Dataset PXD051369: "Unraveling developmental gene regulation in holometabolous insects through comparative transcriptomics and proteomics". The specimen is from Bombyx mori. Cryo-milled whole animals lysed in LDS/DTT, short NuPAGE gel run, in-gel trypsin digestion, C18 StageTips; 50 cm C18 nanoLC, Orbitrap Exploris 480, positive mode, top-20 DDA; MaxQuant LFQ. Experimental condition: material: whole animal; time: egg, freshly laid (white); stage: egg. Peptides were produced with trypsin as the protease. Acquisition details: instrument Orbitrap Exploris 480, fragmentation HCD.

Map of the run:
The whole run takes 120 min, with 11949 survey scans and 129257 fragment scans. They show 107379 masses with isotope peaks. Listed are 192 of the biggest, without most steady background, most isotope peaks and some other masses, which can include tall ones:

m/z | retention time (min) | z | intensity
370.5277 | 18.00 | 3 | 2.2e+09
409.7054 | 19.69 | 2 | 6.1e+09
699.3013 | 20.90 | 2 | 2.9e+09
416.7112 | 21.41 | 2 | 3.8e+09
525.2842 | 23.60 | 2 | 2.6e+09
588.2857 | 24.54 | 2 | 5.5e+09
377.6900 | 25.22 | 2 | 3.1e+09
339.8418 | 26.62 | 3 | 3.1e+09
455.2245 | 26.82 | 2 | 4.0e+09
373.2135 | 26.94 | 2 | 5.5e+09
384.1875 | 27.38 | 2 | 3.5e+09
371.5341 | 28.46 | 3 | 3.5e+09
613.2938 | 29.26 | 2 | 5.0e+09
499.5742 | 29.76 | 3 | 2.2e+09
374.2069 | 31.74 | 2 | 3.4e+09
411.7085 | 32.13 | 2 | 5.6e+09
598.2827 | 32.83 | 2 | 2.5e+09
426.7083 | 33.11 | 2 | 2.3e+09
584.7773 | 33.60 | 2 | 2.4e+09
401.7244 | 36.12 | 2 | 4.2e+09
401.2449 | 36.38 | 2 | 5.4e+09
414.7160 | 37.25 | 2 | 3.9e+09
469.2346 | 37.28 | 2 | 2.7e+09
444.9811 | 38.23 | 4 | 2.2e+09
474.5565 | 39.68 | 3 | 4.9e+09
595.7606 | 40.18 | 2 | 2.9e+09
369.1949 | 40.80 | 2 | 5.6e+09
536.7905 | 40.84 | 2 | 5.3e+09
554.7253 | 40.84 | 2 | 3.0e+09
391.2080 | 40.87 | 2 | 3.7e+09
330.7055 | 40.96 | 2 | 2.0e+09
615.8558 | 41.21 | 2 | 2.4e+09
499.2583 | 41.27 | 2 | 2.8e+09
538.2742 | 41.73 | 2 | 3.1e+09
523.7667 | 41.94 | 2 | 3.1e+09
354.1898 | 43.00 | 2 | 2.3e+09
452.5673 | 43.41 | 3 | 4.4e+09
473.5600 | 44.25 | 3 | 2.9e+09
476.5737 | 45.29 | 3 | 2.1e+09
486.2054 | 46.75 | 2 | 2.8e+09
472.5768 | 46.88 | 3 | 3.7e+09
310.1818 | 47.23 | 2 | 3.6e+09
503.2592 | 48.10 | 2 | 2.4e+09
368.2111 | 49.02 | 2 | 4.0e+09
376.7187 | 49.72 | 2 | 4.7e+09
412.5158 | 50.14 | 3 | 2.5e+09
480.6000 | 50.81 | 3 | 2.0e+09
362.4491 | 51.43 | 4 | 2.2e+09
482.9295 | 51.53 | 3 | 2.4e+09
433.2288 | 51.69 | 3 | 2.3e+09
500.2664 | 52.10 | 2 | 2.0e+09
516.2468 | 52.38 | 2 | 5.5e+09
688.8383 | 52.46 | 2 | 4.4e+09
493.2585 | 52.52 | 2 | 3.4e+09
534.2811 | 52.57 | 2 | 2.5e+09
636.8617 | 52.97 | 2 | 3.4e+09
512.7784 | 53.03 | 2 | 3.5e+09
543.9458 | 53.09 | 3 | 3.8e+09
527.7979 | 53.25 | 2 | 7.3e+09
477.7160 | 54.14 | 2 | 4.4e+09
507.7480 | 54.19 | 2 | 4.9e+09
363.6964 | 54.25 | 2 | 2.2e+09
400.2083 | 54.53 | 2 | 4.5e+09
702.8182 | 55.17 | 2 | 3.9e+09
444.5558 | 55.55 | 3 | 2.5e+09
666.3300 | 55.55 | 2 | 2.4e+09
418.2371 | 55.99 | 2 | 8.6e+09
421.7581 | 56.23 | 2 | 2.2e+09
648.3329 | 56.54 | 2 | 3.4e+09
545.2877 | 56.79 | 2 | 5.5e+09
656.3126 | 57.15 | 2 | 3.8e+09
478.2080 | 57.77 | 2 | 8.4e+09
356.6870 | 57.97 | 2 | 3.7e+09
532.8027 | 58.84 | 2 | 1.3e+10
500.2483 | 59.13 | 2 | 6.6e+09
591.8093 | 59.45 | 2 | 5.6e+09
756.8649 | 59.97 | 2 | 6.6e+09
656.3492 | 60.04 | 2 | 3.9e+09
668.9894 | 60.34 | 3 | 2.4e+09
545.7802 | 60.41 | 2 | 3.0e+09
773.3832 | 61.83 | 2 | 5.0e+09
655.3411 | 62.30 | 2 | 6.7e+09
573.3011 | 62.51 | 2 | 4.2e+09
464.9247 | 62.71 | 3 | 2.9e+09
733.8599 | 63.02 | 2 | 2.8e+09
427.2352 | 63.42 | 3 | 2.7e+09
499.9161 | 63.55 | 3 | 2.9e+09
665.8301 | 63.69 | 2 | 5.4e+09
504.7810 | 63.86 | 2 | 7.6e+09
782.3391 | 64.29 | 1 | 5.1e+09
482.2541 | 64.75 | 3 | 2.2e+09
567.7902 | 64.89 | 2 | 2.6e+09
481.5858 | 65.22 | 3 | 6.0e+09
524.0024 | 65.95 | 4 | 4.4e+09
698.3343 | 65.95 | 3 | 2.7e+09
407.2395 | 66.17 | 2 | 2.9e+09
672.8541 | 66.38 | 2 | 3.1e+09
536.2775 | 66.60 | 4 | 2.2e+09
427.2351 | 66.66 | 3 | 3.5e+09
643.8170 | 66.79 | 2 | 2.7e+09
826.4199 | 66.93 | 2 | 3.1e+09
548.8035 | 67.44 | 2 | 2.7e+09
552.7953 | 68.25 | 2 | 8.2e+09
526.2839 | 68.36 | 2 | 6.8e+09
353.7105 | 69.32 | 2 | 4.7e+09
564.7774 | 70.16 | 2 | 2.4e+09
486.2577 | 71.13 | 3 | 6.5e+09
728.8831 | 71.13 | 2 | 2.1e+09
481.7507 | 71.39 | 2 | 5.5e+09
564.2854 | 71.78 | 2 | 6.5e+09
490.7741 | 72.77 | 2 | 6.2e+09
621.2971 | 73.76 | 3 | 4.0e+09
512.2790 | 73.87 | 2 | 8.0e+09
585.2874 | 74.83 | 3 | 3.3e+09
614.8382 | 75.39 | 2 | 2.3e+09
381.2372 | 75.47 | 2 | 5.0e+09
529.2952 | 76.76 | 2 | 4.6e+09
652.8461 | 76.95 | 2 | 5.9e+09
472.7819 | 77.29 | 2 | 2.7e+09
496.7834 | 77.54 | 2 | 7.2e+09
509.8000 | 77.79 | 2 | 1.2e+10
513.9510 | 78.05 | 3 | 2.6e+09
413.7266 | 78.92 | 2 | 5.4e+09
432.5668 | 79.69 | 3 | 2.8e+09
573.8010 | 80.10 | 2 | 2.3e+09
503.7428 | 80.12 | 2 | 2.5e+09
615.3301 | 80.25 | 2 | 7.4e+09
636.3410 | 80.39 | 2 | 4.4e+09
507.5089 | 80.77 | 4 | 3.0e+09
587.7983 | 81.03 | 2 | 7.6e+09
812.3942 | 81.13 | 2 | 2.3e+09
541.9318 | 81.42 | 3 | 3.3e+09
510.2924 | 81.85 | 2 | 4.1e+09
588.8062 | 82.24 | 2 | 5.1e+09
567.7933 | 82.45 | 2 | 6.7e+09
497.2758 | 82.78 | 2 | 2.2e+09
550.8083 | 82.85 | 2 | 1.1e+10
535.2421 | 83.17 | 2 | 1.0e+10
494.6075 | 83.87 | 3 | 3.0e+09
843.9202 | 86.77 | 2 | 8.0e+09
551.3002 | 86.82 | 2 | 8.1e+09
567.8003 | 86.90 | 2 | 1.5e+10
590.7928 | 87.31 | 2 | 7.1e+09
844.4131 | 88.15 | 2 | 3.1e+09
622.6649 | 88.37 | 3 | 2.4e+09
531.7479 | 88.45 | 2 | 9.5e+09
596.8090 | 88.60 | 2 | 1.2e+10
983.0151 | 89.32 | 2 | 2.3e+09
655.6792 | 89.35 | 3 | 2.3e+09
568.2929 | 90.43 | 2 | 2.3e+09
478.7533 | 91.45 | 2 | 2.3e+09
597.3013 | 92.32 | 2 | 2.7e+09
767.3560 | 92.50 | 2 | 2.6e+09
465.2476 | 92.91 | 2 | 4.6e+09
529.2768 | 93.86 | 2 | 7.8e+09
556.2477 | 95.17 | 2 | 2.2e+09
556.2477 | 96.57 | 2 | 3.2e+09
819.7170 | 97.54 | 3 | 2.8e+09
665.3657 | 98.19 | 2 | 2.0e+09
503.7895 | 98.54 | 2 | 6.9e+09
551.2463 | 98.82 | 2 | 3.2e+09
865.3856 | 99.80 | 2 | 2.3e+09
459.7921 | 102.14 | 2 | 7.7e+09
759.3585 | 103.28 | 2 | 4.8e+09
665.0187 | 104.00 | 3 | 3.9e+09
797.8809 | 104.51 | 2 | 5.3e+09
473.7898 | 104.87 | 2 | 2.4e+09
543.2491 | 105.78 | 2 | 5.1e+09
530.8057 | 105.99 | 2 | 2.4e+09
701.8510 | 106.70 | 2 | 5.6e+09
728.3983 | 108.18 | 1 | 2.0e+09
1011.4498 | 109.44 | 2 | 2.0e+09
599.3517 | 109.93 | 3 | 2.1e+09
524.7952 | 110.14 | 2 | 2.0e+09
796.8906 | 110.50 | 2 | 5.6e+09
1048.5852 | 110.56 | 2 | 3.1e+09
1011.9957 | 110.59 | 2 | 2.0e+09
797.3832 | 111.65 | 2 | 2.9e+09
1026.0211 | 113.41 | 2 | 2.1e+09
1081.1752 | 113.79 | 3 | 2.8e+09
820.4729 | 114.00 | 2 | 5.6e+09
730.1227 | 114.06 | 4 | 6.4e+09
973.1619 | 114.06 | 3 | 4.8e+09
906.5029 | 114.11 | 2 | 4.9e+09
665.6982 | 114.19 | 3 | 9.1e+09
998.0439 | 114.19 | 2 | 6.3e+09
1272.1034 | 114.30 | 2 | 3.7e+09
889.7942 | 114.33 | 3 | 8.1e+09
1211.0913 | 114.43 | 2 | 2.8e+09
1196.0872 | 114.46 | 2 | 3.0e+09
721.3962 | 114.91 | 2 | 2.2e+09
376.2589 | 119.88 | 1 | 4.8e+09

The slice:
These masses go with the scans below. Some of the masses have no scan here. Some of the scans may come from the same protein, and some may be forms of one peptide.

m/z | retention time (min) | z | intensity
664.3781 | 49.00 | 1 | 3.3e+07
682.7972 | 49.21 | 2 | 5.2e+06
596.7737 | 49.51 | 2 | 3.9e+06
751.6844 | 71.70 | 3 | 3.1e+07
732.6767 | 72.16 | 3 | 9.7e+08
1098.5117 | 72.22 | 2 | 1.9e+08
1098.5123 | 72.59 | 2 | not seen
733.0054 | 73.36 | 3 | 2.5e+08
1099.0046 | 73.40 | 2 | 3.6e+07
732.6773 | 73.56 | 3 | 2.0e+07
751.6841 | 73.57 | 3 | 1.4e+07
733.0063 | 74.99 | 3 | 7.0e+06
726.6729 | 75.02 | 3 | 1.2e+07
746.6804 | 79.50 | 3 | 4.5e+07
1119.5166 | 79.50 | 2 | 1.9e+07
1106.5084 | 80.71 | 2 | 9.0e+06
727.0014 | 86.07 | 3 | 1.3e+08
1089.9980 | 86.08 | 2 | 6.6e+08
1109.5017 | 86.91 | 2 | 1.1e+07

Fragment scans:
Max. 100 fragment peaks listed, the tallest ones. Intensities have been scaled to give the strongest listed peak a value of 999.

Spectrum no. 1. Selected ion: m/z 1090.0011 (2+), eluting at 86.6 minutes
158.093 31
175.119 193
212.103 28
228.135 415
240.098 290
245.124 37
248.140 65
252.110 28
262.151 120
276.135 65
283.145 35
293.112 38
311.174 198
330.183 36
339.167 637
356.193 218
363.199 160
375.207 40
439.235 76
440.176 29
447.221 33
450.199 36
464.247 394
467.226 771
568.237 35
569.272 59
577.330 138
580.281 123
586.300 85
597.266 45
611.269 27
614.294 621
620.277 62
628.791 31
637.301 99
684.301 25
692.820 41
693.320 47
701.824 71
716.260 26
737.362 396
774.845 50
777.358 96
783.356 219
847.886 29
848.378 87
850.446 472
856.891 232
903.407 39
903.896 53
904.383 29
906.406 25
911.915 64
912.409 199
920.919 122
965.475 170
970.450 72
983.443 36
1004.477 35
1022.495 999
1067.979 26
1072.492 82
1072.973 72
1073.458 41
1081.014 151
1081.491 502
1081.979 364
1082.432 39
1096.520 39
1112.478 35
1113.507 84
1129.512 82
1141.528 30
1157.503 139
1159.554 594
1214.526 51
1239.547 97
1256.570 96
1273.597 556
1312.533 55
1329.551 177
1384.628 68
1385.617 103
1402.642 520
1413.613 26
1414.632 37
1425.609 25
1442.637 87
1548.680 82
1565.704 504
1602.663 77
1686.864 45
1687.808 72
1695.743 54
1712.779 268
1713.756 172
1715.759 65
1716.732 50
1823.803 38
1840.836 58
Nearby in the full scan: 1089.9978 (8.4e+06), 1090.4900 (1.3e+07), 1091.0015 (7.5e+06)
Candidate: (-17.03)-QQVQFYENHGDIC(+57.02)ITTSR
Probability: 99%
Protein: Vitellogenin (VG, Q27309)
Matched peaks: 175.119: y1+, 262.151: y2+, 363.199: y3+, 464.247: y4+, 577.330: y5+, 737.362: y6+, 850.446: y7+, 965.475: y8+, 1022.495: y9+, 1159.554: y10+, 580.281: y10++, 1273.597: y11+, 637.301: y11++, 1402.642: y12+, 701.824: y12++, 1565.704: y13+, 783.356: y13++, 1712.779: y14+, 856.891: y14++, 1840.836: y15+, 920.919: y15++, 970.450: y16++, 240.098: b2+, 339.167: b3+, 467.226: b4+, 614.294: b5+, 777.358: b6+, 906.406: b7+, 1157.503: b9+, 1214.526: b10+, 1329.551: b11+, 1442.637: b12+, 1602.663: b13+, 1715.759: b14+, 158.093: y1-NH3+, 245.124: y2-NH3+, 447.221: y4-NH3+, 1004.477: y9-H2O+, 1256.570: y11-NH3+, 628.791: y11-NH3++, 1384.628: y12-H2O+, 1385.617: y12-NH3+, 692.820: y12-H2O++, 1548.680: y13-NH3+, 774.845: y13-NH3++, 1695.743: y14-NH3+, 847.886: y14-H2O++, 848.378: y14-NH3++, 1823.803: y15-NH3+, 911.915: y15-H2O++, 912.409: y15-NH3++, 450.199: b4-NH3+, 597.266: b5-NH3+, 1312.533: b11-NH3+, 1425.609: b12-NH3+, 212.103: a2+, 311.174: a3+, 586.300: a5+, 1129.512: a9+, 1414.632: a12+, 1081.491: p-NH3++, 228.135: QV internal, 248.140: QF-CO internal, 252.110: NH internal, 276.135: QF internal, 293.112: YE internal, 356.193: QVQ internal, 568.237: QFYE internal, 693.320: y12-H2O++ isotope

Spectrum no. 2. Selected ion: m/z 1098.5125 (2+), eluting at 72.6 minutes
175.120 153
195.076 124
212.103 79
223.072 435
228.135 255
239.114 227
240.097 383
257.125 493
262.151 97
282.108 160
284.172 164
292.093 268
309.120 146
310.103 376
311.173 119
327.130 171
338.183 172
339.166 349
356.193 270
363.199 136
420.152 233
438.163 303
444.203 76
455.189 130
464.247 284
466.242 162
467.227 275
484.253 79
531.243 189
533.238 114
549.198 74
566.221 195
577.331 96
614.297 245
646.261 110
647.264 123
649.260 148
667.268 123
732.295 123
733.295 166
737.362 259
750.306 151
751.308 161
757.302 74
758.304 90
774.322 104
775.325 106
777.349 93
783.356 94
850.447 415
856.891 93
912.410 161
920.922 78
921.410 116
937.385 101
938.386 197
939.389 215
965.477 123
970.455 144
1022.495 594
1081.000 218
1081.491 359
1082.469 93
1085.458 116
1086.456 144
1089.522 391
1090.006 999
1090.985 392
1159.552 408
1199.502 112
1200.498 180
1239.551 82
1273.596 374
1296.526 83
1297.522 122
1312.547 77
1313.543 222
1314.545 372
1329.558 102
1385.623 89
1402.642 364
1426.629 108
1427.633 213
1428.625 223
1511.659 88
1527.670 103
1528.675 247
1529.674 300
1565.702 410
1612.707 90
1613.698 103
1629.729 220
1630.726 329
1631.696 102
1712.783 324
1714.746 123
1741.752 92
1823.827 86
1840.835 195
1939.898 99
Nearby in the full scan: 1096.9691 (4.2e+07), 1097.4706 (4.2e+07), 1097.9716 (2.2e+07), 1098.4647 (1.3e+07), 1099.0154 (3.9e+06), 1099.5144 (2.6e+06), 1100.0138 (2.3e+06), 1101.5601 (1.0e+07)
Against scan 1, the neutral mass is about 17.02 Da heavier. Shared peaks include scan 1's y12+, y13+, y13++, y14+, y14++, y15+, y15++ and y16++. Moved by the same mass: that scan's b2+ to 257.125, b3+ to 356.193, b4+ to 484.253.
Candidate: QQVQFYENHGDIC(+57.02)ITTSR
Probability: 99%
Protein: Vitellogenin (VG, Q27309)
Matched peaks: 175.120: y1+, 262.151: y2+, 363.199: y3+, 464.247: y4+, 577.331: y5+, 737.362: y6+, 850.447: y7+, 965.477: y8+, 1022.495: y9+, 1159.552: y10+, 1273.596: y11+, 1402.642: y12+, 1565.702: y13+, 783.356: y13++, 1712.783: y14+, 856.891: y14++, 1840.835: y15+, 920.922: y15++, 1939.898: y16+, 970.455: y16++, 257.125: b2+, 356.193: b3+, 484.253: b4+, 1385.623: y12-NH3+, 912.410: y15-NH3++, 239.114: b2-H2O+, 240.097: b2-NH3+, 338.183: b3-H2O+, 339.166: b3-NH3+, 466.242: b4-H2O+, 467.227: b4-NH3+, 614.297: b5-NH3+, 1329.558: b11-NH3+, 1090.006: p-NH3++, 228.135: QV internal

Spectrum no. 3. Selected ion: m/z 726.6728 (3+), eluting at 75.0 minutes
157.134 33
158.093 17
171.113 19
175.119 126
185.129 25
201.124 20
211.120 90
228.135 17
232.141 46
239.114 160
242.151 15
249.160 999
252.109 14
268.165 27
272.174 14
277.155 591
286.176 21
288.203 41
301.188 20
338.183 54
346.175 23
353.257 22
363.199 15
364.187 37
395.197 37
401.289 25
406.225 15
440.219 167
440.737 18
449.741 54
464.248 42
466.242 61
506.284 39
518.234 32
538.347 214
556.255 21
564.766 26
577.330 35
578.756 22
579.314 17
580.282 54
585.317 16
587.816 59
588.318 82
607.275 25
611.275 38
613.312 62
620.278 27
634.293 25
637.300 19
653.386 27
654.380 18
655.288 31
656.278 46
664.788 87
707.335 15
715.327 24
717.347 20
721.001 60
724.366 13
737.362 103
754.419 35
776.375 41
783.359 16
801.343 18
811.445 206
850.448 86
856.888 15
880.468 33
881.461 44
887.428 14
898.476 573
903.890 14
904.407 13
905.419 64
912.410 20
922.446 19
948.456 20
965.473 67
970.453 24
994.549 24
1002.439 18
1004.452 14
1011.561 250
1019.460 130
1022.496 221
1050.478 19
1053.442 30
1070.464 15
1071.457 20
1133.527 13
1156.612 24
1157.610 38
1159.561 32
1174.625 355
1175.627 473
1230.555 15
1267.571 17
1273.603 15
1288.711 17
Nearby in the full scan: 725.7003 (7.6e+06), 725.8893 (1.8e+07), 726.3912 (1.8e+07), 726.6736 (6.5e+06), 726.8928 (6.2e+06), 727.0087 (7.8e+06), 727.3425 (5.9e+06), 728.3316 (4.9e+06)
Candidate: unknown

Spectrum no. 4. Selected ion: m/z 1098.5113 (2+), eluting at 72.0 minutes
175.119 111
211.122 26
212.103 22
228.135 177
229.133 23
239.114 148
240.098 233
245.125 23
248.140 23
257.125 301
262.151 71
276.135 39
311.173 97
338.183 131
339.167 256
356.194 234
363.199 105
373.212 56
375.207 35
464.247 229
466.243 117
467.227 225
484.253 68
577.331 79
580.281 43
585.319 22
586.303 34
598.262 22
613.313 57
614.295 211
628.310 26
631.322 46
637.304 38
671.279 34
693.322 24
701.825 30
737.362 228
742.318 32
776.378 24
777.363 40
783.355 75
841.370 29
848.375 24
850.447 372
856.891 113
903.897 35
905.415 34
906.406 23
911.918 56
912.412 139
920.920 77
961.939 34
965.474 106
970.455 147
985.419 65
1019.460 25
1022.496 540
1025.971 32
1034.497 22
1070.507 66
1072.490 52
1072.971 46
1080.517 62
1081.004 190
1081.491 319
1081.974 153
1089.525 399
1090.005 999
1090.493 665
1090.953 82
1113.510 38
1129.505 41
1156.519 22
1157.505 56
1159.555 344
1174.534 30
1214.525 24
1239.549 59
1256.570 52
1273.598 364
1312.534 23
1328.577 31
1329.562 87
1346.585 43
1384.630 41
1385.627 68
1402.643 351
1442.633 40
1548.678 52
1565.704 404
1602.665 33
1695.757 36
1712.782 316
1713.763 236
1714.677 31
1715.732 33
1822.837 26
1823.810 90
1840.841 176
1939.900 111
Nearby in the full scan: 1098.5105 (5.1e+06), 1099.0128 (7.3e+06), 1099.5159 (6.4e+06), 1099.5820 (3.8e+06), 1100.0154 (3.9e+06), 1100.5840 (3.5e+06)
Same precursor as scan 2. The peaks in common include scan 2's y13+, y13++, y14+, y14++, y15+, y15++, y16+ and y16++.
Candidate: QQVQFYENHGDIC(+57.02)ITTSR
Probability: 99%
Protein: Vitellogenin (VG, Q27309)
Matched peaks: 175.119: y1+, 262.151: y2+, 363.199: y3+, 464.247: y4+, 577.331: y5+, 737.362: y6+, 850.447: y7+, 965.474: y8+, 1022.496: y9+, 1159.555: y10+, 580.281: y10++, 1273.598: y11+, 637.304: y11++, 1402.643: y12+, 701.825: y12++, 1565.704: y13+, 783.355: y13++, 1712.782: y14+, 856.891: y14++, 1840.841: y15+, 920.920: y15++, 1939.900: y16+, 970.455: y16++, 257.125: b2+, 356.194: b3+, 484.253: b4+, 631.322: b5+, 1174.534: b9+, 1346.585: b11+, 245.125: y2-NH3+, 1256.570: y11-NH3+, 1384.630: y12-H2O+, 1385.627: y12-NH3+, 1548.678: y13-NH3+, 1695.757: y14-NH3+, 848.375: y14-NH3++, 1822.837: y15-H2O+, 1823.810: y15-NH3+, 911.918: y15-H2O++, 912.412: y15-NH3++, 961.939: y16-NH3++, 1025.971: y17-NH3++, 239.114: b2-H2O+, 240.098: b2-NH3+, 338.183: b3-H2O+, 339.167: b3-NH3+, 466.243: b4-H2O+, 467.227: b4-NH3+, 613.313: b5-H2O+, 614.295: b5-NH3+, 776.378: b6-H2O+, 777.363: b6-NH3+, 905.415: b7-H2O+, 906.406: b7-NH3+, 1019.460: b8-H2O+, 1156.519: b9-H2O+, 1157.505: b9-NH3+, 1214.525: b10-NH3+, 1328.577: b11-H2O+, 1329.562: b11-NH3+, 1442.633: b12-NH3+, 1602.665: b13-NH3+, 229.133: a2+, 1090.005: p-NH3++, 228.135: QV internal, 248.140: QF-CO internal, 276.135: QF internal

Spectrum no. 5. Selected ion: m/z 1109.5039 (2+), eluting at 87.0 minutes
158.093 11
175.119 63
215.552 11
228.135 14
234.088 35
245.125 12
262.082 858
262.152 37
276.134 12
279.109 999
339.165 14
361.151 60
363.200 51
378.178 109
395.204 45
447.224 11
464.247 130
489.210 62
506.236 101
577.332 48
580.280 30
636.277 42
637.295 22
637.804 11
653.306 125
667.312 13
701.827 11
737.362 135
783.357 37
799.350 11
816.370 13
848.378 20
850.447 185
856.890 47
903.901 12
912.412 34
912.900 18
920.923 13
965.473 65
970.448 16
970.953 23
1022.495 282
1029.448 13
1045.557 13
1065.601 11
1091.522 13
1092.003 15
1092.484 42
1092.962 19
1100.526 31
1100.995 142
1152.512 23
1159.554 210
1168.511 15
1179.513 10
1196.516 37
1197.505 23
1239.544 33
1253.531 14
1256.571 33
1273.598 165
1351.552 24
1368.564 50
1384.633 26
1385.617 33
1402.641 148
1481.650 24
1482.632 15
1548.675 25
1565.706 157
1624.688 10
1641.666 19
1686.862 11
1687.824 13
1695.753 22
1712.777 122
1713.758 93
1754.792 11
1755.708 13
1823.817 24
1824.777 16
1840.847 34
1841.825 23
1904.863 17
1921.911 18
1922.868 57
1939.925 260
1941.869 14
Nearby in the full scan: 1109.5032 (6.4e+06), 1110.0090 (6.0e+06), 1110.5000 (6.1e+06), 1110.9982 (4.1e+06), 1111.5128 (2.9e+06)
Candidate: none found

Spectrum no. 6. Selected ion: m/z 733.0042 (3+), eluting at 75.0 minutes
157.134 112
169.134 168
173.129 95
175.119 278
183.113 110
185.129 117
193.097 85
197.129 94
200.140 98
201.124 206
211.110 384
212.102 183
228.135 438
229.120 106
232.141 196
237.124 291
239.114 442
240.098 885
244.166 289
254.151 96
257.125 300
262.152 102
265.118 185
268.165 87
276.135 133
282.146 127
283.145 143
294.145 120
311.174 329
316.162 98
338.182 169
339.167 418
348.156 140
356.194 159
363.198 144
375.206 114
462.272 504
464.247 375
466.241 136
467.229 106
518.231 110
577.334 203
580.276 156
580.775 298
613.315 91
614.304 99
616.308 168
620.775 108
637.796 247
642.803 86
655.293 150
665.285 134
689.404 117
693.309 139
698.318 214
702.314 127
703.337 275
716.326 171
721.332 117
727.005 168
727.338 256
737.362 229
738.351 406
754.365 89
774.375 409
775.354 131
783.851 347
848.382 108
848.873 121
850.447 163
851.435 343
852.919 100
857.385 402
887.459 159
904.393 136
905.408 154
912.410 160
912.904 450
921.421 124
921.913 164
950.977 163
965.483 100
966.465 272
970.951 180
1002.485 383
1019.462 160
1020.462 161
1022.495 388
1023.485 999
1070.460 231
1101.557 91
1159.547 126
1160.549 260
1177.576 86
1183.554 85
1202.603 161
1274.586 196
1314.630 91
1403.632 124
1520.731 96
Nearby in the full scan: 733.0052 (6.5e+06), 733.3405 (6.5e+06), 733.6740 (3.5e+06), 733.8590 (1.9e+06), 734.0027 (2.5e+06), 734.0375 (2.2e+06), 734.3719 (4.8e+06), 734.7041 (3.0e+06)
Compared with scan 2, the neutral mass is about 0.98 Da heavier. The peaks in common include scan 2's y3+, y4+, y5+, y6+, y7+, y8+, y9+ and y10+. Moved by the same mass, divided by the ion's charge: that scan's y11+ to 1274.586, y12+ to 1403.632, y13++ to 783.851, y14++ to 857.385, y15++ to 921.421.
Candidate: QQVQFYEN(+0.98)HGDIC(+57.02)ITTSR
Probability: 65%
Protein: Vitellogenin (VG, Q27309), if the peptide is right
Matched peaks: 175.119: y1+, 262.152: y2+, 363.198: y3+, 464.247: y4+, 577.334: y5+, 737.362: y6+, 850.447: y7+, 965.483: y8+, 1022.495: y9+, 1159.547: y10+, 580.276: y10++, 1274.586: y11+, 637.796: y11++, 1403.632: y12+, 702.314: y12++, 783.851: y13++, 857.385: y14++, 921.421: y15++, 970.951: y16++, 257.125: b2+, 356.194: b3+, 693.309: y12-H2O++, 848.382: y14-H2O++, 848.873: y14-NH3++, 912.410: y15-H2O++, 912.904: y15-NH3++, 239.114: b2-H2O+, 240.098: b2-NH3+, 338.182: b3-H2O+, 339.167: b3-NH3+, 466.241: b4-H2O+, 467.229: b4-NH3+, 613.315: b5-H2O+, 614.304: b5-NH3+, 905.408: b7-H2O+, 1020.462: b8-H2O+, 665.285: b11-H2O++, 727.005: p-H2O+++, 727.338: p-NH3+++, 200.140: QV-CO internal, 201.124: DI-CO internal, 228.135: QV internal, 229.120: DI internal, 276.135: QF internal, 375.206: VQF internal

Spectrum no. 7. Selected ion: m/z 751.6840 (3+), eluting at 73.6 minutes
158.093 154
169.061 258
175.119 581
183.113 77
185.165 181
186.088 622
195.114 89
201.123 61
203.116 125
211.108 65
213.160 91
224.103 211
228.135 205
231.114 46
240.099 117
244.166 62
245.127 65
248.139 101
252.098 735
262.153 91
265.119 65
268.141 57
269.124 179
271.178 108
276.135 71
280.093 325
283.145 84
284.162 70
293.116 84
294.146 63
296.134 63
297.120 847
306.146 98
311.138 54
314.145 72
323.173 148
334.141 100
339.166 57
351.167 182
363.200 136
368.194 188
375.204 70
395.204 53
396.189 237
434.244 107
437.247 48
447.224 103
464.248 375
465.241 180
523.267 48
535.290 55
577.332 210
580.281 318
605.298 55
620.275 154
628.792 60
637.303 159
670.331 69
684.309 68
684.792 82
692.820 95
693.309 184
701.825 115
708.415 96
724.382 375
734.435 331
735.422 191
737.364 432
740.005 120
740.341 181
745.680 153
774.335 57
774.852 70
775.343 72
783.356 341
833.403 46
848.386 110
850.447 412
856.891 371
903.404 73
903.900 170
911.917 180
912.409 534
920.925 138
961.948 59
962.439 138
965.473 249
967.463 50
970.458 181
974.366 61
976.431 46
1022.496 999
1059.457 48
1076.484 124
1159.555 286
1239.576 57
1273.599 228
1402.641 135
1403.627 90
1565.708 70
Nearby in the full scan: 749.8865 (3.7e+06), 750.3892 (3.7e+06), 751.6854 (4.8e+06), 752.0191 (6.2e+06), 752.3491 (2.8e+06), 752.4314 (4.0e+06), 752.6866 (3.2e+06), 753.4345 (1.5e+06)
Compared with scan 2, this peptide measures about 57.02 Da heavier. Shared peaks include that scan's y10+, y11+, y12+, y13+, y13++, y14++, y15++ and y16++. Shifted by that mass: scan 2's b2+ to 314.145.
Candidate: (+57.02)-QQVQFYENHGDIC(+57.02)ITTSR
Probability: 50%
Protein: Vitellogenin (VG, Q27309), if the peptide is right
Matched peaks: 175.119: y1+, 262.153: y2+, 363.200: y3+, 464.248: y4+, 577.332: y5+, 737.364: y6+, 850.447: y7+, 965.473: y8+, 1022.496: y9+, 1159.555: y10+, 580.281: y10++, 1273.599: y11+, 637.303: y11++, 1402.641: y12+, 701.825: y12++, 1565.708: y13+, 783.356: y13++, 856.891: y14++, 920.925: y15++, 970.458: y16++, 186.088: b1+, 314.145: b2+, 245.127: y2-NH3+, 447.224: y4-NH3+, 628.792: y11-NH3++, 692.820: y12-H2O++, 848.386: y14-NH3++, 911.917: y15-H2O++, 912.409: y15-NH3++, 961.948: y16-NH3++, 296.134: b2-H2O+, 297.120: b2-NH3+, 395.204: b3-H2O+, 396.189: b3-NH3+, 523.267: b4-H2O+, 670.331: b5-H2O+, 833.403: b6-H2O+, 962.439: b7-H2O+, 1076.484: b8-H2O+, 158.093: a1+, 745.680: p-H2O+++, 228.135: QV internal, 248.139: QF-CO internal, 265.119: YE-CO internal, 276.135: QF internal, 283.145: FY-CO internal, 293.116: YE internal, 311.138: FY internal, 375.204: VQF internal

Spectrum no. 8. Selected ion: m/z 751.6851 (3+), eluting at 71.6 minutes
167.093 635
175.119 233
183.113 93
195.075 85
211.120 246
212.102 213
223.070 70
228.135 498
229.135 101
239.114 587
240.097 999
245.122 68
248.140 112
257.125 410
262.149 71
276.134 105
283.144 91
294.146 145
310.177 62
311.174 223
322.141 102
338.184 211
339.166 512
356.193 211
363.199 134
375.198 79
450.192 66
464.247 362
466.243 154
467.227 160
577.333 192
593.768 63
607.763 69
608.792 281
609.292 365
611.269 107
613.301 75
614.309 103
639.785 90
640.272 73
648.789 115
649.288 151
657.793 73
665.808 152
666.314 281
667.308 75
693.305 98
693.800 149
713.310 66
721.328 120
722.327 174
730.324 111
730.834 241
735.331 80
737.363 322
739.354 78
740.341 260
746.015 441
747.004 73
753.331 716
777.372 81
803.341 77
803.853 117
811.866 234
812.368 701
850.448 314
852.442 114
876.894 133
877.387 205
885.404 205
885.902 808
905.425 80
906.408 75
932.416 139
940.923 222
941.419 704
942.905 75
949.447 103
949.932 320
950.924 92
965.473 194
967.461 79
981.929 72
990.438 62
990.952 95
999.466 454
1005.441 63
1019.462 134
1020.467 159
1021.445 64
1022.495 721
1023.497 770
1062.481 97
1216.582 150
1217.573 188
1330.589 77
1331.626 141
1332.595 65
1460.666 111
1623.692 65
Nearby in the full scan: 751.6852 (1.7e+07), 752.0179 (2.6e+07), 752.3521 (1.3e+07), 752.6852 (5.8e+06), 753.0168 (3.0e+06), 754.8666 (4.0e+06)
Relative to scan 2, this peptide measures about 57.02 Da heavier. Shared peaks include that scan's y2+, y3+, y4+, y5+, y6+, y7+, y8+ and y9+. Moved by the same mass, divided by the ion's charge: that scan's y10+ to 1216.582, y13++ to 811.866, y14++ to 885.404.
Candidate: QQVQFYENH(+57.02)GDIC(+57.02)ITTSR
Probability: 90%
Protein: Vitellogenin (VG, Q27309)
Matched peaks: 175.119: y1+, 262.149: y2+, 363.199: y3+, 464.247: y4+, 577.333: y5+, 737.363: y6+, 850.448: y7+, 965.473: y8+, 1022.495: y9+, 1216.582: y10+, 608.792: y10++, 665.808: y11++, 811.866: y13++, 885.404: y14++, 666.314: y16+++, 257.125: b2+, 356.193: b3+, 245.122: y2-NH3+, 721.328: y12-H2O++, 876.894: y14-NH3++, 940.923: y15-NH3++, 239.114: b2-H2O+, 240.097: b2-NH3+, 338.184: b3-H2O+, 339.166: b3-NH3+, 466.243: b4-H2O+, 467.227: b4-NH3+, 905.425: b7-H2O+, 906.408: b7-NH3+, 1019.462: b8-H2O+, 607.763: b9-NH3++, 746.015: p-NH3+++, 228.135: QV internal, 248.140: QF-CO internal, 276.134: QF internal, 609.292: y10++ isotope, 1020.467: b8-H2O+ isotope, 1023.497: y9+ isotope

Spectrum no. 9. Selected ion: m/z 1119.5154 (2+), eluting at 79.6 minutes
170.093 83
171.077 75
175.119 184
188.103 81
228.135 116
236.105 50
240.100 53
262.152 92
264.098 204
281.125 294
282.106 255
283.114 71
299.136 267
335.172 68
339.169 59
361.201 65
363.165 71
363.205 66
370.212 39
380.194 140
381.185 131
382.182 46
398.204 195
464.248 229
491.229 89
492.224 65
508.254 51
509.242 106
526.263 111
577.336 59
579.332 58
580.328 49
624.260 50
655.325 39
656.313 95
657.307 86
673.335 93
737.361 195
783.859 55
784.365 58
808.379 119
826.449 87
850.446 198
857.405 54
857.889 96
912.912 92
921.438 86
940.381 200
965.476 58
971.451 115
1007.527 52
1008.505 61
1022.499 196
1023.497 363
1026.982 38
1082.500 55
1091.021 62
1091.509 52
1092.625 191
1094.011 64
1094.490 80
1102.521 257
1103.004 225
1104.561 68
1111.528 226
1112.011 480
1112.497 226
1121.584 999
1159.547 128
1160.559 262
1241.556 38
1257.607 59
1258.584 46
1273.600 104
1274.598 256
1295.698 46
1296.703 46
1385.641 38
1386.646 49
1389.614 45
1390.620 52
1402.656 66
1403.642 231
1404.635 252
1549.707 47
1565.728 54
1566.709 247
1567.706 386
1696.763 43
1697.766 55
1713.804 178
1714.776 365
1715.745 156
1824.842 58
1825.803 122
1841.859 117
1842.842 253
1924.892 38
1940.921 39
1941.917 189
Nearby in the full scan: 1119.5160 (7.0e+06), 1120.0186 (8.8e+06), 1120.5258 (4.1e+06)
Against scan 8, the neutral mass is about 15.02 Da lighter. Recurring here: that scan's y2+, y3+, y4+, y5+, y6+, y7+, y8+ and y9+.
Candidate: (+42.01)-QQVQFYENHGDIC(+57.02)ITTSR
Probability: 80%
Protein: Vitellogenin (VG, Q27309), if the peptide is right
Matched peaks: 175.119: y1+, 262.152: y2+, 363.205: y3+, 464.248: y4+, 577.336: y5+, 737.361: y6+, 850.446: y7+, 965.476: y8+, 1022.499: y9+, 1159.547: y10+, 1273.600: y11+, 1402.656: y12+, 171.077: b1+, 299.136: b2+, 398.204: b3+, 526.263: b4+, 673.335: b5+, 281.125: b2-H2O+, 282.106: b2-NH3+, 380.194: b3-H2O+, 508.254: b4-H2O+, 509.242: b4-NH3+, 655.325: b5-H2O+, 656.313: b5-NH3+, 370.212: a3+

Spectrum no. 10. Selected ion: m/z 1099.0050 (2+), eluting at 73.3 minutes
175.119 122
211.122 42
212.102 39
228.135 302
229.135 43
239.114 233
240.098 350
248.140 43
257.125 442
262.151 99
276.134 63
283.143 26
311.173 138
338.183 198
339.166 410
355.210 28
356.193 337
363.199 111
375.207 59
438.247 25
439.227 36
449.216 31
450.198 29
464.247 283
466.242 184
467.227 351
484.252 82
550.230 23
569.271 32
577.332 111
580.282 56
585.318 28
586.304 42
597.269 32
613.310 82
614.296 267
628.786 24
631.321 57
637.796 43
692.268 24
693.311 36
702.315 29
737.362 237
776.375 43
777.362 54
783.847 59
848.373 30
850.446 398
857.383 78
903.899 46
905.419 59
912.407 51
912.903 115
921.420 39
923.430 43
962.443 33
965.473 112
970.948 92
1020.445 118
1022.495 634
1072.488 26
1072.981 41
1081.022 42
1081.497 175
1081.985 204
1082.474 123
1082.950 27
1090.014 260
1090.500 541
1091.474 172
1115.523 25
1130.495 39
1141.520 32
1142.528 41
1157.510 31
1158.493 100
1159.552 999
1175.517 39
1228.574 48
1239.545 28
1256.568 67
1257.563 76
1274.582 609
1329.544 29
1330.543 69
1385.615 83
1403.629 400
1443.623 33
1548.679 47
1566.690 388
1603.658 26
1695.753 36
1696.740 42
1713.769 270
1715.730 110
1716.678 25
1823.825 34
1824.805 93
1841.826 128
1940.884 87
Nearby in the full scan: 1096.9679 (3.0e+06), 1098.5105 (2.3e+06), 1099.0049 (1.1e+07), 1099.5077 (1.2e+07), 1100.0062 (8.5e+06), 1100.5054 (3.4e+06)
Compared with scan 2, the neutral mass is about 0.99 Da heavier. Recurring here: scan 2's y3+, y4+, y5+, y6+, y7+, y8+, y9+ and y10+. Shifted by that mass, divided by the ion's charge: that scan's y11+ to 1274.582, y12+ to 1403.629, y13+ to 1566.690, y13++ to 783.847, y14+ to 1713.769.
Candidate: QQVQFYEN(+0.98)HGDIC(+57.02)ITTSR
Probability: 99%
Protein: Vitellogenin (VG, Q27309)
Matched peaks: 175.119: y1+, 262.151: y2+, 363.199: y3+, 464.247: y4+, 577.332: y5+, 737.362: y6+, 850.446: y7+, 965.473: y8+, 1022.495: y9+, 1159.552: y10+, 580.282: y10++, 1274.582: y11+, 637.796: y11++, 1403.629: y12+, 702.315: y12++, 1566.690: y13+, 783.847: y13++, 1713.769: y14+, 857.383: y14++, 1841.826: y15+, 921.420: y15++, 1940.884: y16+, 970.948: y16++, 257.125: b2+, 356.193: b3+, 484.252: b4+, 631.321: b5+, 923.430: b7+, 1175.517: b9+, 1142.528: y10-NH3+, 1256.568: y11-H2O+, 1257.563: y11-NH3+, 628.786: y11-H2O++, 1385.615: y12-H2O+, 693.311: y12-H2O++, 1548.679: y13-H2O+, 1695.753: y14-H2O+, 1696.740: y14-NH3+, 848.373: y14-H2O++, 1824.805: y15-NH3+, 912.407: y15-H2O++, 912.903: y15-NH3++, 239.114: b2-H2O+, 240.098: b2-NH3+, 338.183: b3-H2O+, 339.166: b3-NH3+, 466.242: b4-H2O+, 467.227: b4-NH3+, 613.310: b5-H2O+, 614.296: b5-NH3+, 776.375: b6-H2O+, 777.362: b6-NH3+, 905.419: b7-H2O+, 1020.445: b8-H2O+, 1157.510: b9-H2O+, 1158.493: b9-NH3+, 1329.544: b11-H2O+, 1330.543: b11-NH3+, 1443.623: b12-NH3+, 1603.658: b13-NH3+, 1090.500: p-NH3++, 228.135: QV internal, 248.140: QF-CO internal, 276.134: QF internal

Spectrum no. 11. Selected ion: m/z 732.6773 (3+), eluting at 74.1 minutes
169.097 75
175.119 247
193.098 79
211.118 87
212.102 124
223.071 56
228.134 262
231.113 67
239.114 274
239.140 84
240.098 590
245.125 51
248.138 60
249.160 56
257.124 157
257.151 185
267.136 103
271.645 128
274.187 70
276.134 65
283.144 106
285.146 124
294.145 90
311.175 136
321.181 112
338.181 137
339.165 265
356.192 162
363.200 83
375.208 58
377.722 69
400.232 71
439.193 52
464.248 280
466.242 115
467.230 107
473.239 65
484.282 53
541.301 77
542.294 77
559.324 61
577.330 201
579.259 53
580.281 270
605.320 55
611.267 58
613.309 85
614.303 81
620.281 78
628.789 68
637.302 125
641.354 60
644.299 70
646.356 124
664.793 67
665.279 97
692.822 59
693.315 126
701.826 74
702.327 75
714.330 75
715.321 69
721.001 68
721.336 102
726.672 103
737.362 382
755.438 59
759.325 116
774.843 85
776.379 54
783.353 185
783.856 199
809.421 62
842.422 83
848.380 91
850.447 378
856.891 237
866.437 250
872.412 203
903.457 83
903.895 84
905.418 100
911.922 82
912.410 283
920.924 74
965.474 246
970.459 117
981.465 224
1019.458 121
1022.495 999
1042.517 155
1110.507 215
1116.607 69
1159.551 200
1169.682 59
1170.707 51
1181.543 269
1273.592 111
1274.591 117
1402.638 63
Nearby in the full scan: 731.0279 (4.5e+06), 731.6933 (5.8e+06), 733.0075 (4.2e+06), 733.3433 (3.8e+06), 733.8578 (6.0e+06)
The same neutral mass as scan 2, in a different charge state, but 2 min later. Recurring here: scan 2's y9+, y10+, y11+, y12+, y13++, y14++, y15++ and y16++.
Candidate: QQVQFYENHGDIC(+57.02)ITTSR
Probability: 99%
Protein: Vitellogenin (VG, Q27309)
Matched peaks: 175.119: y1+, 363.200: y3+, 464.248: y4+, 577.330: y5+, 737.362: y6+, 850.447: y7+, 965.474: y8+, 1022.495: y9+, 1159.551: y10+, 580.281: y10++, 1273.592: y11+, 637.302: y11++, 1402.638: y12+, 701.826: y12++, 783.353: y13++, 856.891: y14++, 920.924: y15++, 970.459: y16++, 257.124: b2+, 356.192: b3+, 245.125: y2-NH3+, 559.324: y5-H2O+, 628.789: y11-NH3++, 692.822: y12-H2O++, 693.315: y12-NH3++, 774.843: y13-NH3++, 848.380: y14-NH3++, 911.922: y15-H2O++, 912.410: y15-NH3++, 239.114: b2-H2O+, 240.098: b2-NH3+, 338.181: b3-H2O+, 339.165: b3-NH3+, 466.242: b4-H2O+, 467.230: b4-NH3+, 613.309: b5-H2O+, 776.379: b6-H2O+, 905.418: b7-H2O+, 1019.458: b8-H2O+, 579.259: b9-NH3++, 664.793: b11-H2O++, 665.279: b11-NH3++, 721.336: b12-H2O++, 726.672: p-H2O+++, 228.134: QV internal, 248.138: QF-CO internal, 276.134: QF internal, 702.327: y12++ isotope, 783.856: y13++ isotope, 1274.591: y11+ isotope

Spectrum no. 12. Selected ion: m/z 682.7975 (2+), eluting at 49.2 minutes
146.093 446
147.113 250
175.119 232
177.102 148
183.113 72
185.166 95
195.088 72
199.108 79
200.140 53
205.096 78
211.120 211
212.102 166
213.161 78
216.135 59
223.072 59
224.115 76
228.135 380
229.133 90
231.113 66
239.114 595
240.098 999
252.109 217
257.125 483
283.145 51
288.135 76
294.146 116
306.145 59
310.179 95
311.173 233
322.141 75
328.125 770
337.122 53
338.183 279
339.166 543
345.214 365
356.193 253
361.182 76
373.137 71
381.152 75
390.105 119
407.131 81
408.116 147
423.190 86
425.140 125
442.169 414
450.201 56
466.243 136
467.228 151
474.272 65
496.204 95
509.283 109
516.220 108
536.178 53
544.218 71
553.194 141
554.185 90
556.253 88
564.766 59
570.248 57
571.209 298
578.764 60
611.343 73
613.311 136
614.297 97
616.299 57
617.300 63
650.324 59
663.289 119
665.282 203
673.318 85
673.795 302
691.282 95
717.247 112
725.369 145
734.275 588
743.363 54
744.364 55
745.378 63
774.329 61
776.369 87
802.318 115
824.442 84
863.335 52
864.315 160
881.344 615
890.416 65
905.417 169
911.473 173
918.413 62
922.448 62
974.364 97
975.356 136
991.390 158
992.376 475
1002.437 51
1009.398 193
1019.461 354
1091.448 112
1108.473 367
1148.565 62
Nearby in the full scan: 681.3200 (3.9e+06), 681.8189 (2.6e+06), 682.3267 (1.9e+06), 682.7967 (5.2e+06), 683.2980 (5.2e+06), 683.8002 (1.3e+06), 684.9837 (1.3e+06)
Compared with scan 4, this peptide measures about 831.43 Da lighter. Shared peaks include that scan's b2+ and b3+. Shifted by that mass: scan 4's y10+ to 328.125 (y3+ here), y11+ to 442.169 (y4+ here), y12+ to 571.209 (y5+ here), y13+ to 734.275 (y6+ here), y14+ to 881.344 (y7+ here).
Candidate: QQVQFYENHGD
Probability: 99%
Protein: Vitellogenin (VG, Q27309)
Matched peaks: 328.125: y3+, 442.169: y4+, 571.209: y5+, 734.275: y6+, 881.344: y7+, 1009.398: y8+, 1108.473: y9+, 257.125: b2+, 356.193: b3+, 425.140: y4-NH3+, 554.185: y5-NH3+, 717.247: y6-NH3+, 863.335: y7-H2O+, 864.315: y7-NH3+, 991.390: y8-H2O+, 992.376: y8-NH3+, 496.204: y8-H2O++, 1091.448: y9-NH3+, 239.114: b2-H2O+, 240.098: b2-NH3+, 338.183: b3-H2O+, 339.166: b3-NH3+, 466.243: b4-H2O+, 467.228: b4-NH3+, 613.311: b5-H2O+, 614.297: b5-NH3+, 776.369: b6-H2O+, 905.417: b7-H2O+, 1019.461: b8-H2O+, 578.764: b9-H2O++, 229.133: a2+, 673.795: p-H2O++, 195.088: HG internal, 200.140: QV-CO internal, 224.115: NH-CO internal, 228.135: QV internal, 252.109: NH internal, 381.152: ENH internal, 544.218: YENH internal

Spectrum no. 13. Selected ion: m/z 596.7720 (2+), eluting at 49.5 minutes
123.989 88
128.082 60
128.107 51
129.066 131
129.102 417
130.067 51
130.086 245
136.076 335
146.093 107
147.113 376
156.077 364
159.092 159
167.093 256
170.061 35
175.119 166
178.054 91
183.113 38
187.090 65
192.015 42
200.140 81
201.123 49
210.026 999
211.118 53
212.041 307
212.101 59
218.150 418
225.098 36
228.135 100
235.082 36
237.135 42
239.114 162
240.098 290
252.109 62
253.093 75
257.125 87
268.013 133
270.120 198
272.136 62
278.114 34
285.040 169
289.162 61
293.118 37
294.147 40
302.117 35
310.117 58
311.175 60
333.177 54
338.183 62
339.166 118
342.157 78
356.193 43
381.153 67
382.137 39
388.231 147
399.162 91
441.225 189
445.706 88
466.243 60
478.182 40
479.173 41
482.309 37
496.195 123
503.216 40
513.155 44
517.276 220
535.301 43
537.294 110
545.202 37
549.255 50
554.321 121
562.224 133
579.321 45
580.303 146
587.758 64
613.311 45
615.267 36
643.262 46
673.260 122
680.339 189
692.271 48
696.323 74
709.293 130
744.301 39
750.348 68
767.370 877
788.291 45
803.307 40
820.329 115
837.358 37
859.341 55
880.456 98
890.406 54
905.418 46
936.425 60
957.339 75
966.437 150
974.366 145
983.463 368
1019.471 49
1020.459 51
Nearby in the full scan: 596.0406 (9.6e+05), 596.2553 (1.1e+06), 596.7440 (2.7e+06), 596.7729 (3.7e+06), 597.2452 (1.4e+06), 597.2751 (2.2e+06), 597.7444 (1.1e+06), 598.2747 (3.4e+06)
Compared with scan 12, the neutral mass is about 172.05 Da lighter. Recurring here: that scan's b2+ and b3+. Moved by the same mass: that scan's y3+ to 156.077 (y1+ here), y4+ to 270.120 (y2+ here), y5+ to 399.162 (y3+ here), y6+ to 562.224 (y4+ here), y7+ to 709.293 (y5+ here).
Candidate: QQVQFYENH
Probability: 99%
Protein: Vitellogenin (VG, Q27309)
Matched peaks: 156.077: y1+, 270.120: y2+, 399.162: y3+, 562.224: y4+, 709.293: y5+, 837.358: y6+, 936.425: y7+, 257.125: b2+, 356.193: b3+, 252.109: y2-H2O+, 253.093: y2-NH3+, 381.153: y3-H2O+, 382.137: y3-NH3+, 545.202: y4-NH3+, 692.271: y5-NH3+, 820.329: y6-NH3+, 239.114: b2-H2O+, 240.098: b2-NH3+, 338.183: b3-H2O+, 339.166: b3-NH3+, 466.243: b4-H2O+, 613.311: b5-H2O+, 905.418: b7-H2O+, 136.076: imm Y

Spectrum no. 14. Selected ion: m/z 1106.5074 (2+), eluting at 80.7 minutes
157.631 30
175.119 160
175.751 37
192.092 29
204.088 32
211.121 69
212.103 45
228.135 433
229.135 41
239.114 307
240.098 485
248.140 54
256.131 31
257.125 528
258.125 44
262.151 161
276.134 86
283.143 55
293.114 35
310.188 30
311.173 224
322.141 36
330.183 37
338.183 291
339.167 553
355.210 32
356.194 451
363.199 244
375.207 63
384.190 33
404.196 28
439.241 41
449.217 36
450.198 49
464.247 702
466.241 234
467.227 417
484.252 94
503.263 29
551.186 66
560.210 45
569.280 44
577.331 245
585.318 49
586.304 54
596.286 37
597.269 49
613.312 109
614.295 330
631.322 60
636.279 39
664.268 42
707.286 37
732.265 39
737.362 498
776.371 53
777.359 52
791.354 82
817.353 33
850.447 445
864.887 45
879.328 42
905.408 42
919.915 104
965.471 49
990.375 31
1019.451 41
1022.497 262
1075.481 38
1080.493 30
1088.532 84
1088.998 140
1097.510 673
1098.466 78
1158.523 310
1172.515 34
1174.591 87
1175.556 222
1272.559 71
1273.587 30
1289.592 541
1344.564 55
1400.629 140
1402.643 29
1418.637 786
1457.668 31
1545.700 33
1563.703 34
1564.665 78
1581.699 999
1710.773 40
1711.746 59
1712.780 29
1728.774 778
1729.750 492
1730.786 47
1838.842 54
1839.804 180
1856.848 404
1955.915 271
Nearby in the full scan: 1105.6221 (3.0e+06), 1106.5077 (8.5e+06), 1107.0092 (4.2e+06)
Against scan 2, this peptide measures about 15.99 Da heavier. Recurring here: scan 2's y2+, y3+, y4+, y5+, y6+, y7+, y8+ and y9+. Moved by the same mass, divided by the ion's charge: scan 2's y10+ to 1175.556, y11+ to 1289.592, y12+ to 1418.637, y13+ to 1581.699, y13++ to 791.354.
Candidate: QQVQFYENH(+15.99)GDIC(+57.02)ITTSR
Probability: 90%
Protein: Vitellogenin (VG, Q27309)
Matched peaks: 175.119: y1+, 262.151: y2+, 363.199: y3+, 464.247: y4+, 577.331: y5+, 737.362: y6+, 850.447: y7+, 965.471: y8+, 1022.497: y9+, 1175.556: y10+, 1289.592: y11+, 1418.637: y12+, 1581.699: y13+, 791.354: y13++, 1728.774: y14+, 864.887: y14++, 257.125: b2+, 356.194: b3+, 484.252: b4+, 631.322: b5+, 1019.451: b17++, 1158.523: y10-NH3+, 1272.559: y11-NH3+, 1400.629: y12-H2O+, 1564.665: y13-NH3+, 1711.746: y14-NH3+, 1839.804: y15-NH3+, 919.915: y15-H2O++, 239.114: b2-H2O+, 240.098: b2-NH3+, 338.183: b3-H2O+, 339.167: b3-NH3+, 466.241: b4-H2O+, 467.227: b4-NH3+, 613.312: b5-H2O+, 614.295: b5-NH3+, 776.371: b6-H2O+, 777.359: b6-NH3+, 905.408: b7-H2O+, 1172.515: b9-H2O+, 1344.564: b11-H2O+, 1097.510: p-H2O++, 228.135: QV internal, 248.140: QF-CO internal, 276.134: QF internal, 293.114: YE internal, 503.263: QVQF internal, 560.210: YENH(+15.99) internal

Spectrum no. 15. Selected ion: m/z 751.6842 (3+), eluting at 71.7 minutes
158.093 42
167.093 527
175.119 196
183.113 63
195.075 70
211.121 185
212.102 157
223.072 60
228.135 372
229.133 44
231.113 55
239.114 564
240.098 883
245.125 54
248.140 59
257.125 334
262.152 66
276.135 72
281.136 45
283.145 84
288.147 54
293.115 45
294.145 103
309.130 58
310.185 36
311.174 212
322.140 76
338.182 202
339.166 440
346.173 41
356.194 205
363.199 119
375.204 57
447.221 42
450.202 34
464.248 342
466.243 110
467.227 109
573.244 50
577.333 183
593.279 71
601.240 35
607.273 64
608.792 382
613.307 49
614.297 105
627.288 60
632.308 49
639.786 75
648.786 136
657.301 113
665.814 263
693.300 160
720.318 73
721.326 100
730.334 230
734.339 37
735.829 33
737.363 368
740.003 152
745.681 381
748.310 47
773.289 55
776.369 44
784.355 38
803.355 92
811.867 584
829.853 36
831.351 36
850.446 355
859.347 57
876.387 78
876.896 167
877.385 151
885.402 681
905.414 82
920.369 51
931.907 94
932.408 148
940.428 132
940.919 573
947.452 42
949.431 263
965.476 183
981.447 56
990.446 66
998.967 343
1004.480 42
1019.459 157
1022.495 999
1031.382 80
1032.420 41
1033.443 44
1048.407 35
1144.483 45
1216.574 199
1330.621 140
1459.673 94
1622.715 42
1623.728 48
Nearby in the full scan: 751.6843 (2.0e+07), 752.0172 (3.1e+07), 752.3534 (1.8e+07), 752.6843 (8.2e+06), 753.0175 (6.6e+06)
The same precursor as scan 8 and at about the same time. Shared peaks include scan 8's y7+, y8+, y9+, y10+, y10++, y11++, y13++ and y14++.
Candidate: QQVQFYENH(+57.02)GDIC(+57.02)ITTSR
Probability: 90%
Protein: Vitellogenin (VG, Q27309)
Matched peaks: 175.119: y1+, 262.152: y2+, 363.199: y3+, 464.248: y4+, 577.333: y5+, 737.363: y6+, 850.446: y7+, 965.476: y8+, 1022.495: y9+, 1216.574: y10+, 608.792: y10++, 1330.621: y11+, 665.814: y11++, 1459.673: y12+, 730.334: y12++, 1622.715: y13+, 811.867: y13++, 885.402: y14++, 949.431: y15++, 998.967: y16++, 257.125: b2+, 356.194: b3+, 158.093: y1-NH3+, 245.125: y2-NH3+, 346.173: y3-NH3+, 447.221: y4-NH3+, 1004.480: y9-H2O+, 657.301: y11-NH3++, 721.326: y12-H2O++, 803.355: y13-NH3++, 876.896: y14-NH3++, 940.428: y15-H2O++, 940.919: y15-NH3++, 990.446: y16-NH3++, 239.114: b2-H2O+, 240.098: b2-NH3+, 338.182: b3-H2O+, 339.166: b3-NH3+, 466.243: b4-H2O+, 467.227: b4-NH3+, 613.307: b5-H2O+, 614.297: b5-NH3+, 776.369: b6-H2O+, 905.414: b7-H2O+, 1019.459: b8-H2O+, 607.273: b9-H2O++, 693.300: b11-H2O++, 829.853: b13-H2O++, 229.133: a2+, 745.681: p-H2O+++, 228.135: QV internal, 248.140: QF-CO internal, 276.135: QF internal, 281.136: NH(+57.02)-CO internal, 293.115: YE internal, 309.130: NH(+57.02) internal, 375.204: VQF internal, 601.240: YENH(+57.02) internal, 1623.728: y13+ isotope

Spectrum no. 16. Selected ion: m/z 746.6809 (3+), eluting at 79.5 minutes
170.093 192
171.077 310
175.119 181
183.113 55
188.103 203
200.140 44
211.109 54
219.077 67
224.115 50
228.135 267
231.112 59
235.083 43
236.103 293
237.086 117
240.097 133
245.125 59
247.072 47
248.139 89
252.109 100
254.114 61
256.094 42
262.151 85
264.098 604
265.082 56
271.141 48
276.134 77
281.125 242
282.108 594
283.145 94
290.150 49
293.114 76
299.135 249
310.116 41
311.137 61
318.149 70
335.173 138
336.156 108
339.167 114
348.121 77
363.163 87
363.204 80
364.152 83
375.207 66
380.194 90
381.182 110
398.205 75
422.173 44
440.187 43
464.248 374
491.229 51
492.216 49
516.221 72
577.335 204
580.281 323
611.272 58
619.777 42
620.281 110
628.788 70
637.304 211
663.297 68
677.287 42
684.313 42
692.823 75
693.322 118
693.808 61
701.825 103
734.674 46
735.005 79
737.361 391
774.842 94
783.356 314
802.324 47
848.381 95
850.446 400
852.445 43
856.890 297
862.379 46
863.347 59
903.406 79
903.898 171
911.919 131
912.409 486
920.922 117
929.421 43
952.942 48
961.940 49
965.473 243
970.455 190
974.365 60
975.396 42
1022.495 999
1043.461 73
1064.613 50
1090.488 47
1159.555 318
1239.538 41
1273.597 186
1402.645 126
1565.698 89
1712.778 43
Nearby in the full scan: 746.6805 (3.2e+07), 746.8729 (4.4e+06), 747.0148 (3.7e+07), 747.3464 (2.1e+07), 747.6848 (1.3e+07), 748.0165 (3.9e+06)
Compared with scan 15, this peptide measures about 15.01 Da lighter. Recurring here: scan 15's y2+, y3+, y4+, y5+, y6+, y7+, y8+ and y9+.
Candidate: (+42.01)-QQVQFYENHGDIC(+57.02)ITTSR
Probability: 80%
Protein: Vitellogenin (VG, Q27309), if the peptide is right
Matched peaks: 175.119: y1+, 262.151: y2+, 363.204: y3+, 464.248: y4+, 577.335: y5+, 737.361: y6+, 850.446: y7+, 965.473: y8+, 1022.495: y9+, 1159.555: y10+, 580.281: y10++, 1273.597: y11+, 637.304: y11++, 1402.645: y12+, 701.825: y12++, 1565.698: y13+, 783.356: y13++, 1712.778: y14+, 856.890: y14++, 920.922: y15++, 970.455: y16++, 171.077: b1+, 299.135: b2+, 398.205: b3+, 245.125: y2-NH3+, 224.115: y4-NH3++, 628.788: y11-NH3++, 692.823: y12-H2O++, 774.842: y13-NH3++, 848.381: y14-NH3++, 911.919: y15-H2O++, 912.409: y15-NH3++, 961.940: y16-NH3++, 281.125: b2-H2O+, 282.108: b2-NH3+, 380.194: b3-H2O+, 381.182: b3-NH3+, 929.421: b15-H2O++, 271.141: a2+, 200.140: QV-CO internal, 228.135: QV internal, 248.139: QF-CO internal, 252.109: NH internal, 276.134: QF internal, 293.114: YE internal, 310.116: HGD internal, 693.322: y12-H2O++ isotope

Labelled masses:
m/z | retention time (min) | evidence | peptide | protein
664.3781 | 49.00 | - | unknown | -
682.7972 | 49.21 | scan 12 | QQVQFYENHGD | VG
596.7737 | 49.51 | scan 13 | QQVQFYENH | VG
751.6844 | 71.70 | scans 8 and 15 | QQVQFYENH(+57.02)GDIC(+57.02)ITTSR | VG
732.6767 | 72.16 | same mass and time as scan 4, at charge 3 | QQVQFYENHGDIC(+57.02)ITTSR | VG
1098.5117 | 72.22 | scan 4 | QQVQFYENHGDIC(+57.02)ITTSR | VG
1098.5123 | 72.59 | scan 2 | QQVQFYENHGDIC(+57.02)ITTSR | VG
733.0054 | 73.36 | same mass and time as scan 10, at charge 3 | QQVQFYEN(+0.98)HGDIC(+57.02)ITTSR | VG
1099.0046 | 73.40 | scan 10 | QQVQFYEN(+0.98)HGDIC(+57.02)ITTSR | VG
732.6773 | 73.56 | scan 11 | QQVQFYENHGDIC(+57.02)ITTSR | VG
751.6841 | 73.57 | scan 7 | (+57.02)-QQVQFYENHGDIC(+57.02)ITTSR (uncertain) | VG, if the peptide is right
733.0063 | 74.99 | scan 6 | QQVQFYEN(+0.98)HGDIC(+57.02)ITTSR (uncertain) | VG, if the peptide is right
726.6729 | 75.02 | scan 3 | unknown | -
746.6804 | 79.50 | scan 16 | (+42.01)-QQVQFYENHGDIC(+57.02)ITTSR (uncertain) | VG, if the peptide is right
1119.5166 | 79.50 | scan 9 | (+42.01)-QQVQFYENHGDIC(+57.02)ITTSR (uncertain) | VG, if the peptide is right
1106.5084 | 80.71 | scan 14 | QQVQFYENH(+15.99)GDIC(+57.02)ITTSR | VG
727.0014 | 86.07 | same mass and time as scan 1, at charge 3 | (-17.03)-QQVQFYENHGDIC(+57.02)ITTSR | VG
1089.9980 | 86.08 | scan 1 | (-17.03)-QQVQFYENHGDIC(+57.02)ITTSR | VG
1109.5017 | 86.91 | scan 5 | unknown | -

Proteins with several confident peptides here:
- Scans 1, 2, 4, 8, 10, 11, 12, 13, 14 and 15: 3 peptides of Vitellogenin (VG, Q27309). These scans cover residues 1703-1720 of its 1782 residues. Scans 6, 7, 9 and 16 may belong here too.